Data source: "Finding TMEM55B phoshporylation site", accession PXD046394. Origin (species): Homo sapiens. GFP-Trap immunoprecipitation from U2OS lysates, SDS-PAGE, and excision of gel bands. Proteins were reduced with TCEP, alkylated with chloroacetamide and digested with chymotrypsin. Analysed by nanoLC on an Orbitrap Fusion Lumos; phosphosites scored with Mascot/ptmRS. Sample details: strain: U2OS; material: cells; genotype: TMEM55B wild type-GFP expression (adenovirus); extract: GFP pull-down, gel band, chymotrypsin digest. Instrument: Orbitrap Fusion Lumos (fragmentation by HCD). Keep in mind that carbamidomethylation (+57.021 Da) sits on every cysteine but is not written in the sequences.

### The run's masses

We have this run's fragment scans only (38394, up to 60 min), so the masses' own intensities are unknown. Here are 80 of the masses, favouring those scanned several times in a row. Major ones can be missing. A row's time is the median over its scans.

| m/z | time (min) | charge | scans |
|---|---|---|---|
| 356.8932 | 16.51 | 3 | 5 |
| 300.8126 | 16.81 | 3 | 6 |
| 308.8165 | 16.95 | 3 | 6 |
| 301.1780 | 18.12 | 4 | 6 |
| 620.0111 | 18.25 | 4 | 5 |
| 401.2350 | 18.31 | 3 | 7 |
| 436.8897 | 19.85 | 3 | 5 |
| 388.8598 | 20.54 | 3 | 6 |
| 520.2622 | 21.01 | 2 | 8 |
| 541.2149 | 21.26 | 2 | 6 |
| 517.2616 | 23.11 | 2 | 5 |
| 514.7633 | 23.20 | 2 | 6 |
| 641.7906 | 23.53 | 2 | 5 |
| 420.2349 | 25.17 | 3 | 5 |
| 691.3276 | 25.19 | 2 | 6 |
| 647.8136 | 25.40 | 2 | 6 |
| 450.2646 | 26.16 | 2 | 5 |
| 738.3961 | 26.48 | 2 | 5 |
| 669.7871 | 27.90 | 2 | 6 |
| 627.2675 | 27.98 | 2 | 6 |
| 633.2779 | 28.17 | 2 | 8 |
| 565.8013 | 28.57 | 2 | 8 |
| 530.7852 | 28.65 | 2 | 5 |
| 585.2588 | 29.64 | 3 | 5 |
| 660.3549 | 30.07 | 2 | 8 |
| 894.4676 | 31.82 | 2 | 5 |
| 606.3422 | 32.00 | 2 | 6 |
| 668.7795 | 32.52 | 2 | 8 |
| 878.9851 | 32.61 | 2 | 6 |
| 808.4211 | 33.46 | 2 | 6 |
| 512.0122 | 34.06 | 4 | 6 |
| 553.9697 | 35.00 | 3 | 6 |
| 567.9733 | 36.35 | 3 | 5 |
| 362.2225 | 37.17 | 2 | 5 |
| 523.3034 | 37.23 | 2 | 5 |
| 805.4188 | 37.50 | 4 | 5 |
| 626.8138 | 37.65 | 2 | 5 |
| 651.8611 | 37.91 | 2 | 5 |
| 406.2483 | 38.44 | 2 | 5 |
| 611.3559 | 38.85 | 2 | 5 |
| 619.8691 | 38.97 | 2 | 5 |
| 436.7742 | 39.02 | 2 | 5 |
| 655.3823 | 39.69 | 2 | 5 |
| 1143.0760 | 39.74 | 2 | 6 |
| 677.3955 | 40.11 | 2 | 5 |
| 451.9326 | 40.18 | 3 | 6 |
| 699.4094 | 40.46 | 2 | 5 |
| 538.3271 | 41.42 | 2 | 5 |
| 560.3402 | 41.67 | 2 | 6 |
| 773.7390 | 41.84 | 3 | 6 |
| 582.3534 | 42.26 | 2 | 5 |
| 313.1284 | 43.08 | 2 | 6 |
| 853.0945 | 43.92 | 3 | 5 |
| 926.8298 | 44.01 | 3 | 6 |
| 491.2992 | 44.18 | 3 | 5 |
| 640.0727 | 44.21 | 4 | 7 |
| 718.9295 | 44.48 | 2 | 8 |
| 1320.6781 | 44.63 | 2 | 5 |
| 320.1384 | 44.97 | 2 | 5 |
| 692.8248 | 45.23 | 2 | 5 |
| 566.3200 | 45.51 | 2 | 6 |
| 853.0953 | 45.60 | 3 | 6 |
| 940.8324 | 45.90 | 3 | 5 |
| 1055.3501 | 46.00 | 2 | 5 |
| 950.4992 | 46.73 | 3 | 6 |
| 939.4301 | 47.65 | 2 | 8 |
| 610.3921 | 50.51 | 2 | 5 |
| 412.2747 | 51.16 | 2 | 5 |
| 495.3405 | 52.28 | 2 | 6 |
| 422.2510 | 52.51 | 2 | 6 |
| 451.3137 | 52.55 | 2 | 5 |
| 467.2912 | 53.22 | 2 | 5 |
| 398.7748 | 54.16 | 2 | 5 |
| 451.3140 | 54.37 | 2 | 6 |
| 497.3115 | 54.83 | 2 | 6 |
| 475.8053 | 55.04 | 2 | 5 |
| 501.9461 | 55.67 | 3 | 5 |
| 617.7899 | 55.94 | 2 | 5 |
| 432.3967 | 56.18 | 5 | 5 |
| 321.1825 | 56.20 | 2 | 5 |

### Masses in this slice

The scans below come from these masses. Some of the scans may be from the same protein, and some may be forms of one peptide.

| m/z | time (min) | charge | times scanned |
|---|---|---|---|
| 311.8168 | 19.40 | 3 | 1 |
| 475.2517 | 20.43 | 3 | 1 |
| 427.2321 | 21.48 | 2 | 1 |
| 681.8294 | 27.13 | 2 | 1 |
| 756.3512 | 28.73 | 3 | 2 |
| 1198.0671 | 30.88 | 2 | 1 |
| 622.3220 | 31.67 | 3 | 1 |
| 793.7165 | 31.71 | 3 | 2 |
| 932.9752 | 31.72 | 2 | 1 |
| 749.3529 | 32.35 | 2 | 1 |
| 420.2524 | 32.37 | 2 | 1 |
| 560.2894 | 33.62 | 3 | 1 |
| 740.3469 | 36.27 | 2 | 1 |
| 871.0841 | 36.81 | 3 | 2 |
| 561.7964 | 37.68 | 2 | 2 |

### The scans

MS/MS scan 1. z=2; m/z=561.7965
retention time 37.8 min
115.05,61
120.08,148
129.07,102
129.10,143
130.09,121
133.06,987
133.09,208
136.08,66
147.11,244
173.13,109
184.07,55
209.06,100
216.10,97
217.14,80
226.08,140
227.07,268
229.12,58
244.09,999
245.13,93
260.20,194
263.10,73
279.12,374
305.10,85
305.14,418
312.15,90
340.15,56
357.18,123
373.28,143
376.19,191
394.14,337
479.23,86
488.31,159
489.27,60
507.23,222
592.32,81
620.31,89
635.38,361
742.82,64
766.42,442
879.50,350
Fragment ions: 147.11 [y1]; 260.20 [y2]; 373.28 [y3]; 488.31 [y4]; 635.38 [y5]; 766.42 [y6]; 879.50 [y7]; 244.09 [b2]; 357.18 [b3]; 129.10 [y1-H2O]; 130.09 [y1-NH3]; 226.08 [b2-H2O]; 227.07 [b2-NH3]; 340.15 [b3-NH3]; 216.10 [a2]; 217.14 [internal LM-CO]; 229.12 [internal DL]; 245.13 [internal LM]; 263.10 [internal FD]; 376.19 [internal FDL]; 394.14 [internal MFD]; 489.27 [internal FDLL]; 507.23 [internal LMFD]; 120.08 [imm F]
Call: DQLMFDLLK
Estimated probability: 99%
Alternatives: nothing close

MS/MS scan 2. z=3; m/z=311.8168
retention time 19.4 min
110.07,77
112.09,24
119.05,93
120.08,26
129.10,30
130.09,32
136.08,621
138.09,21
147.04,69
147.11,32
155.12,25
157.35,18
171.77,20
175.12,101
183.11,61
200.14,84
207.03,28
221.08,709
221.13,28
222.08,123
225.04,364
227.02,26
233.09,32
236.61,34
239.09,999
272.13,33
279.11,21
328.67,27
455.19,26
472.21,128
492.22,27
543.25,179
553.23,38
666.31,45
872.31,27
Fragment ions: 175.12 [y1]; 472.21 [y3]; 236.61 [y3++]; 543.25 [y4]; 272.13 [y4++]; 328.67 [y5++]; 455.19 [y3-NH3]; 110.07 [imm H]; 112.09 [imm R-NH3]; 136.08 [imm Y]
Call: YNLACHR
Estimated probability: 95%
Alternatives: nothing close

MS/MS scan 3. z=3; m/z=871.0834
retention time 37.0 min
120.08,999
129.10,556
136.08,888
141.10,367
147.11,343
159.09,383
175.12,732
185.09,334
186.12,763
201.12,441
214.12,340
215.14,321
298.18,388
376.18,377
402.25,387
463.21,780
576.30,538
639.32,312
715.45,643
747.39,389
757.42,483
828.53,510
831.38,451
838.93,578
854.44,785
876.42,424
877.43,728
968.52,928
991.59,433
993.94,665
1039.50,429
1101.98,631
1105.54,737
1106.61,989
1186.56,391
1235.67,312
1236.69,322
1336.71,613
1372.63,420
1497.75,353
Fragment ions: 147.11 [y1]; 376.18 [y4]; 463.21 [y5]; 576.30 [y6]; 877.43 [y9]; 1105.54 [y11]; 214.12 [b2]; 129.10 [y1-H2O]; 186.12 [a2]; 136.08 [imm Y]
Call: NVYNSSIGVQSDEIDLSDVLSGN(deam)GK
Estimated probability: 85%
Alternatives: nothing close

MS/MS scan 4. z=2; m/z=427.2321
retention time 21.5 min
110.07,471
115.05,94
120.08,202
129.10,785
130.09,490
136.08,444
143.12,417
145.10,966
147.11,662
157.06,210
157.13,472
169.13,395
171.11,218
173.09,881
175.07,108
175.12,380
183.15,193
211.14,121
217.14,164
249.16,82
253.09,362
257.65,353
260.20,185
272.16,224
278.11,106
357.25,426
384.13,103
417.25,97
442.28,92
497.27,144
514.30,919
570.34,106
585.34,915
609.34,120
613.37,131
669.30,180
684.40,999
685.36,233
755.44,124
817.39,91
Fragment ions: 147.11 [y1]; 260.20 [y2]; 357.25 [y3]; 609.34 [y5]; 129.10 [y1-H2O]; 130.09 [y1-NH3]; 217.14 [a2]; 110.07 [imm H]
Call: LMHDPLK
Estimated probability: 99%
Alternatives: nothing close

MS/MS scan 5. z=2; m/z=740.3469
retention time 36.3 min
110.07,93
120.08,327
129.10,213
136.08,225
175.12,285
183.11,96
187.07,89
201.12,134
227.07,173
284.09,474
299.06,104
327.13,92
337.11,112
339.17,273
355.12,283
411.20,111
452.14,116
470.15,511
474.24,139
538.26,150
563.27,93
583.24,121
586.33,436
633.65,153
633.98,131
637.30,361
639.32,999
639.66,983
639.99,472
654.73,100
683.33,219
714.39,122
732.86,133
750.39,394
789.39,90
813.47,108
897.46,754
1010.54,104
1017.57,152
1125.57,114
Fragment ions: 175.12 [y1]; 474.24 [y4]; 637.30 [y5]; 750.39 [y6]; 897.46 [y7]; 1010.54 [y8]; 1125.57 [y9]; 227.07 [b2]; 284.09 [b3]; 355.12 [b4]; 470.15 [b5]; 583.24 [b6]; 337.11 [b4-H2O]; 452.14 [b5-H2O]; 327.13 [a4]; 187.07 [internal AD]; 120.08 [imm F]; 136.08 [imm Y]
Call: EN(-nh3)GADIFLYNANR
Estimated probability: 70%
Alternatives: nothing close

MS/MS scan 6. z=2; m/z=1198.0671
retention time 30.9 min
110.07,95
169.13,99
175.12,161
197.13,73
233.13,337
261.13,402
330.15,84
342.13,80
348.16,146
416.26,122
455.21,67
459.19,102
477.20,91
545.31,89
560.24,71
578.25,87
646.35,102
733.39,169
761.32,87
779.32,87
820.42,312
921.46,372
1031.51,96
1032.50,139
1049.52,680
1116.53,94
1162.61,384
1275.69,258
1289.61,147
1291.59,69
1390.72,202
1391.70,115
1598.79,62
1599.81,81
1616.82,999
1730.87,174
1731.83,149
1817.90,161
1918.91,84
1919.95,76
Fragment ions: 175.12 [y1]; 416.26 [y3]; 545.31 [y4]; 646.35 [y5]; 733.39 [y6]; 820.42 [y7]; 921.46 [y8]; 1049.52 [y9]; 1162.61 [y10]; 1275.69 [y11]; 1390.72 [y12]; 1616.82 [y14]; 1730.87 [y15]; 1817.90 [y16]; 1918.91 [y17]; 261.13 [b2]; 348.16 [b3]; 477.20 [b4]; 578.25 [b5]; 779.32 [b7]; 1031.51 [y9-H2O]; 1032.50 [y9-NH3]; 1598.79 [y14-H2O]; 1599.81 [y14-NH3]; 197.13 [b2-CH4SO]; 330.15 [b3-H2O]; 459.19 [b4-H2O]; 560.24 [b5-H2O]; 761.32 [b7-H2O]; 233.13 [a2]; 342.13 [internal PED]; 455.21 [internal PEDL]
Call: M(ox)LSETSNPEDLIQTSSTEQLR
Estimated probability: 99%
Alternatives: nothing close

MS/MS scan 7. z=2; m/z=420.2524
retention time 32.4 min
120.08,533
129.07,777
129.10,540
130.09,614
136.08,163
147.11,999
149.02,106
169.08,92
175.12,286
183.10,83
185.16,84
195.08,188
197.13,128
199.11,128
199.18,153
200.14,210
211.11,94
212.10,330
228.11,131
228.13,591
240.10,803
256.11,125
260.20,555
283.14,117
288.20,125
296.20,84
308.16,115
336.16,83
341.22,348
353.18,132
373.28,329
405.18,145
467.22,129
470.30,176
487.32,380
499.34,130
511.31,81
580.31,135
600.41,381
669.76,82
Fragment ions: 147.11 [y1]; 260.20 [y2]; 373.28 [y3]; 487.32 [y4]; 600.41 [y5]; 240.10 [b2]; 353.18 [b3]; 467.22 [b4]; 580.31 [b5]; 129.10 [y1-H2O]; 130.09 [y1-NH3]; 470.30 [y4-NH3]; 336.16 [b3-NH3]; 212.10 [a2]; 200.14 [internal LN-CO]; 228.13 [internal LN]; 341.22 [internal LNL]
Call: (pyro)-QQLNLLK
Estimated probability: 99%
Alternatives: nothing close

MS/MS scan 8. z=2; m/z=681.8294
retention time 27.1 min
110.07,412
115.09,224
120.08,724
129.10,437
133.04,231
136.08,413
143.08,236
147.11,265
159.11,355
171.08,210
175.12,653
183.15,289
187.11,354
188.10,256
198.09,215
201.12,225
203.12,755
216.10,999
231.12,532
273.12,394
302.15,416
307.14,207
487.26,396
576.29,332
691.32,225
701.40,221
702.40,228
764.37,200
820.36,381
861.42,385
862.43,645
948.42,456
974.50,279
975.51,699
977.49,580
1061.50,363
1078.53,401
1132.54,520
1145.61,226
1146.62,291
Fragment ions: 175.12 [y1]; 576.29 [y4]; 691.32 [y5]; 820.36 [y6]; 948.42 [y7]; 1061.50 [y8]; 1132.54 [y9]; 231.12 [b2]; 302.15 [b3]; 203.12 [a2]; 133.04 [imm C(cam)]
Call: MVALQEDIQCR
Estimated probability: 99%
Alternatives: nothing close

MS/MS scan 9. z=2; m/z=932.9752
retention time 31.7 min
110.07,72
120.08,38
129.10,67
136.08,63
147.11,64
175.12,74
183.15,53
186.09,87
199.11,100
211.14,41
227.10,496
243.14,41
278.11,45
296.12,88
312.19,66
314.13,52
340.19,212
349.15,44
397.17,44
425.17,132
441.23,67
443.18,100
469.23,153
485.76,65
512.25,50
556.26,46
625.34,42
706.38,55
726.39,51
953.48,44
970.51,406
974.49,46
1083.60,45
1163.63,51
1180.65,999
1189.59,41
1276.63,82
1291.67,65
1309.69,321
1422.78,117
Fragment ions: 175.12 [y1]; 512.25 [y4]; 625.34 [y5]; 726.39 [y6]; 970.51 [y8]; 485.76 [y8++]; 1180.65 [y10]; 1309.69 [y11]; 1422.78 [y12]; 314.13 [b3]; 443.18 [b4]; 556.26 [b5]; 953.48 [y8-NH3]; 1291.67 [y11-H2O]; 296.12 [b3-H2O]; 425.17 [b4-H2O]; 974.49 [b9-H2O]; 183.15 [internal PL-CO]; 199.11 [internal PE-CO]; 211.14 [internal PL]; 227.10 [internal PE]; 243.14 [internal EI]; 340.19 [internal PEI]; 469.23 [internal PEIE]; 110.07 [imm H]; 120.08 [imm F]
Call: ESPEIEPLPFTLAHER
Estimated probability: 99%
Alternatives: nothing close

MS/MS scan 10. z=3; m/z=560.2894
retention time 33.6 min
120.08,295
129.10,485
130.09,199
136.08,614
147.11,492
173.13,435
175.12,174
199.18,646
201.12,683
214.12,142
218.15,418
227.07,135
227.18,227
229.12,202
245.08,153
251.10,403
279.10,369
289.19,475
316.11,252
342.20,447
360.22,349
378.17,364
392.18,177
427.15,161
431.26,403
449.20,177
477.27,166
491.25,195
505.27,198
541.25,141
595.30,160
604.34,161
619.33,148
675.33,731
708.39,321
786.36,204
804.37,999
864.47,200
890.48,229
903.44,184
Fragment ions: 147.11 [y1]; 218.15 [y2]; 289.19 [y3]; 360.22 [y4]; 431.26 [y5]; 675.33 [y7]; 804.37 [y8]; 903.44 [y9]; 227.18 [b2]; 342.20 [b3]; 505.27 [b4]; 604.34 [b5]; 129.10 [y1-H2O]; 130.09 [y1-NH3]; 201.12 [y2-NH3]; 786.36 [y8-H2O]; 199.18 [a2]; 477.27 [a4]; 214.12 [internal AAA]; 227.07 [internal ED-H2O]; 229.12 [internal LD]; 245.08 [internal ED]; 251.10 [internal DY-CO]; 279.10 [internal DY]; 316.11 [internal DEA]; 378.17 [internal DYV]; 392.18 [internal LDY]; 449.20 [internal DYVA]; 491.25 [internal LDYV]; 136.08 [imm Y]
Call: LLDYVATVEDEAAAAK
Estimated probability: 99%
Alternatives: nothing close

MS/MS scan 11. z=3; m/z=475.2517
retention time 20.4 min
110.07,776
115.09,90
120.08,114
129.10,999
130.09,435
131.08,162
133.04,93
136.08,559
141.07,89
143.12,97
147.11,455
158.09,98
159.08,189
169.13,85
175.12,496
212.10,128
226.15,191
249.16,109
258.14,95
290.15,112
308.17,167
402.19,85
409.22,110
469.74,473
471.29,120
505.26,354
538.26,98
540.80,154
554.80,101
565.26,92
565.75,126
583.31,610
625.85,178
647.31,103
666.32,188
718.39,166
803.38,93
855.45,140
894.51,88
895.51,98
Fragment ions: 175.12 [y1]; 718.39 [y6]; 855.45 [y7]; 158.09 [y1-NH3]; 647.31 [y11-NH3++]; 110.07 [imm H]
Call: INNNLHTQSLNR
Estimated probability: 70%
Alternatives: nothing close

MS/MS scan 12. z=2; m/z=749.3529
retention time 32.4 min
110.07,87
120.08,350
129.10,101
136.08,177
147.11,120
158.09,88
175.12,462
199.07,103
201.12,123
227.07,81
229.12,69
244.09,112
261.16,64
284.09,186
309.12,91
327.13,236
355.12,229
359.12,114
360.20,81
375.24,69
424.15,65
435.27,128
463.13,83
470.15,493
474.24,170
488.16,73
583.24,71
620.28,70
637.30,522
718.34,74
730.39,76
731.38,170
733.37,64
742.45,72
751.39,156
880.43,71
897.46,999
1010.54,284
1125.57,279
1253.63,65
Fragment ions: 175.12 [y1]; 360.20 [y3]; 474.24 [y4]; 637.30 [y5]; 897.46 [y7]; 1010.54 [y8]; 1125.57 [y9]; 1253.63 [y11]; 488.16 [b5]; 158.09 [y1-NH3]; 620.28 [y5-NH3]; 733.37 [y6-NH3]; 880.43 [y7-NH3]; 227.07 [b2-H2O]; 284.09 [b3-H2O]; 355.12 [b4-H2O]; 470.15 [b5-H2O]; 583.24 [b6-H2O]; 201.12 [internal DI-CO]; 229.12 [internal DI]; 244.09 [internal N(deam)GA]; 261.16 [internal IF]; 359.12 [internal N(deam)GAD]; 120.08 [imm F]; 136.08 [imm Y]
Call: EN(deam)GADIFLYNANR
Estimated probability: 95%
Alternatives: nothing close

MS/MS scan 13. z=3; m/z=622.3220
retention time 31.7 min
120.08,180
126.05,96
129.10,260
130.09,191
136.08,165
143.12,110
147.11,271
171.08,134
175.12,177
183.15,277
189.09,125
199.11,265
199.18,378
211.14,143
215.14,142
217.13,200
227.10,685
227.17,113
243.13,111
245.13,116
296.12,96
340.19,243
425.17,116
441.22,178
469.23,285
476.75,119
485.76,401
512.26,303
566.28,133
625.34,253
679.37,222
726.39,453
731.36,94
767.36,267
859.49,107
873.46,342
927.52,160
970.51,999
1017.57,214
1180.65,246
The same neutral mass as scan 9, at another charge and at about the same time. Recurring here: scan 9's y1, y4, y5, y6, y8, y8++ and y10.
Fragment ions: 175.12 [y1]; 441.22 [y3]; 512.26 [y4]; 625.34 [y5]; 726.39 [y6]; 873.46 [y7]; 970.51 [y8]; 485.76 [y8++]; 1180.65 [y10]; 476.75 [y8-H2O++]; 296.12 [b3-H2O]; 425.17 [b4-H2O]; 189.09 [a2]; 183.15 [internal PL-CO]; 199.11 [internal PE-CO]; 211.14 [internal PL]; 215.14 [internal TL]; 217.13 [internal PF-CO]; 227.10 [internal PE]; 243.13 [internal EI]; 245.13 [internal PF]; 340.19 [internal PEI]; 469.23 [internal PEIE]; 566.28 [internal PEIEP]; 679.37 [internal PEIEPL]; 120.08 [imm F]
Call: ESPEIEPLPFTLAHER
Estimated probability: 99%
Alternatives: nothing close

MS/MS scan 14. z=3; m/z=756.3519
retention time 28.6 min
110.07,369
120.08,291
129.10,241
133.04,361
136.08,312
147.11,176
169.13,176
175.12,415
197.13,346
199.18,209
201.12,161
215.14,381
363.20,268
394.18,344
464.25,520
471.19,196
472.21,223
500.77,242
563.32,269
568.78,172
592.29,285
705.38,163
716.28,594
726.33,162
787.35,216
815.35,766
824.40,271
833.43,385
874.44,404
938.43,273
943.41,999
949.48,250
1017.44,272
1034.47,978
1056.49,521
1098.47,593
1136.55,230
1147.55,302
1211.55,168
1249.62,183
Fragment ions: 175.12 [y1]; 363.20 [y3]; 464.25 [y4]; 563.32 [y5]; 824.40 [y7]; 938.43 [y8]; 1098.47 [y9]; 1211.55 [y10]; 471.19 [b4]; 716.28 [b7]; 815.35 [b8]; 943.41 [b9]; 472.21 [b9++]; 1056.49 [b10]; 874.44 [y8-CH4SO]; 1034.47 [y9-CH4SO]; 1147.55 [y10-CH4SO]; 787.35 [a8]; 201.12 [internal VT]; 110.07 [imm H]; 120.08 [imm F]; 133.04 [imm C(cam)]
Call: AFHDMGGVQLICNNM(ox)VTSTR
Estimated probability: 99%
Alternatives: nothing close

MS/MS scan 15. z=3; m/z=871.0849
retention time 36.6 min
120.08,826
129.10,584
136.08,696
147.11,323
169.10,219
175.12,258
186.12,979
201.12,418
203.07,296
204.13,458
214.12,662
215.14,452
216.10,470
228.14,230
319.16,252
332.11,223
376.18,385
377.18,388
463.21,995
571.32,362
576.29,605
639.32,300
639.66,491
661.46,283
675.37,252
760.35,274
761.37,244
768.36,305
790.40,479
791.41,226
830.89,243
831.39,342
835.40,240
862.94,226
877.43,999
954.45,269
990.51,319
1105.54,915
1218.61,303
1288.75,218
The same precursor as scan 3 and at about the same time. The peaks in common include scan 3's b2, y1, y4, y5, y6, y9 and y11.
Fragment ions: 147.11 [y1]; 204.13 [y2]; 319.16 [y3]; 376.18 [y4]; 463.21 [y5]; 576.29 [y6]; 675.37 [y7]; 790.40 [y8]; 877.43 [y9]; 990.51 [y10]; 1105.54 [y11]; 1218.61 [y12]; 214.12 [b2]; 377.18 [b3]; 835.40 [b8]; 129.10 [y1-H2O]; 830.89 [y16-NH3++]; 760.35 [b7-H2O]; 186.12 [a2]; 201.12 [internal SI]; 203.07 [internal SD]; 216.10 [internal QS]; 228.14 [internal VQ]; 332.11 [internal SDE]; 136.08 [imm Y]; 831.39 [y16-NH3++ isotope]
Call: NVYNSSIGVQSDEIDLSDVLSGN(deam)GK
Estimated probability: 99%
Alternatives: nothing close

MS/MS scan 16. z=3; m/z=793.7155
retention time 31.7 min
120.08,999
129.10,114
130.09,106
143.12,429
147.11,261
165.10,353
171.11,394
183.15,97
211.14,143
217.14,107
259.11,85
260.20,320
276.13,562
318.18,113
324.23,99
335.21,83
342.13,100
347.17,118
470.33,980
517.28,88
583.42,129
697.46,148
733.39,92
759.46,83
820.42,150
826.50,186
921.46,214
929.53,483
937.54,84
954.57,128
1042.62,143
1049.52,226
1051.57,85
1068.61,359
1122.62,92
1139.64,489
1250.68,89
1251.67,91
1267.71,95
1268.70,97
Relative to scan 6, the neutral mass is about 15.99 Da lighter. Recurring here: scan 6's y6, y7, y8 and y9.
Fragment ions: 733.39 [y6]; 820.42 [y7]; 921.46 [y8]; 1049.52 [y9]; 217.14 [a2]
Call: MLSETSNPEDLIQTSSTEQLR
Estimated probability: 60%
Alternatives: nothing close

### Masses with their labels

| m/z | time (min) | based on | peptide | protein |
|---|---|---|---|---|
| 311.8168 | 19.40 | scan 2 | YNLACHR | BIRC6 |
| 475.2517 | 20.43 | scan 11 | INNNLHTQSLNR (uncertain) | BIRC6, if the peptide is right |
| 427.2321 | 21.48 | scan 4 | LMHDPLK | BIRC6 |
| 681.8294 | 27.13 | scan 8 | MVALQEDIQCR | BIRC6 |
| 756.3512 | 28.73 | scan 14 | AFHDMGGVQLICNNM(ox)VTSTR | BIRC6 |
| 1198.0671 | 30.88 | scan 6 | M(ox)LSETSNPEDLIQTSSTEQLR | BIRC6 |
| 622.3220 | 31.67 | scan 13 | ESPEIEPLPFTLAHER | BIRC6 |
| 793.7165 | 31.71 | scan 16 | MLSETSNPEDLIQTSSTEQLR (uncertain) | BIRC6, if the peptide is right |
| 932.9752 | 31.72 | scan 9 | ESPEIEPLPFTLAHER | BIRC6 |
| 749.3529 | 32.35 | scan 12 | EN(deam)GADIFLYNANR | BIRC6 |
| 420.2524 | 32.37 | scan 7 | (pyro)-QQLNLLK | BIRC6 |
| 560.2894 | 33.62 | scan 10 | LLDYVATVEDEAAAAK | BIRC6 |
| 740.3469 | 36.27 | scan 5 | EN(-nh3)GADIFLYNANR (uncertain) | BIRC6, if the peptide is right |
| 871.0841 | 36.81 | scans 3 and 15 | NVYNSSIGVQSDEIDLSDVLSGN(deam)GK | BIRC6 |
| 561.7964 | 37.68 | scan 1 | DQLMFDLLK | BIRC6 |

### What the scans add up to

- Scans 1, 2, 3, 4, 6, 7, 8, 9, 10, 12, 13, 14 and 15: 11 peptides of Dual E2 ubiquitin-conjugating enzyme/E3 ubiquitin-protein ligase BIRC6 (BIRC6, Q9NR09). These scans cover residues 1519-1543, 1893-1899, 1917-1934, 2004-2024, 2178-2193, 2240-2246, 2312-2327, 2678-2690, 2916-2924 and 3097-3116 of its 4857 residues. Scans 5, 11 and 16 may belong here too.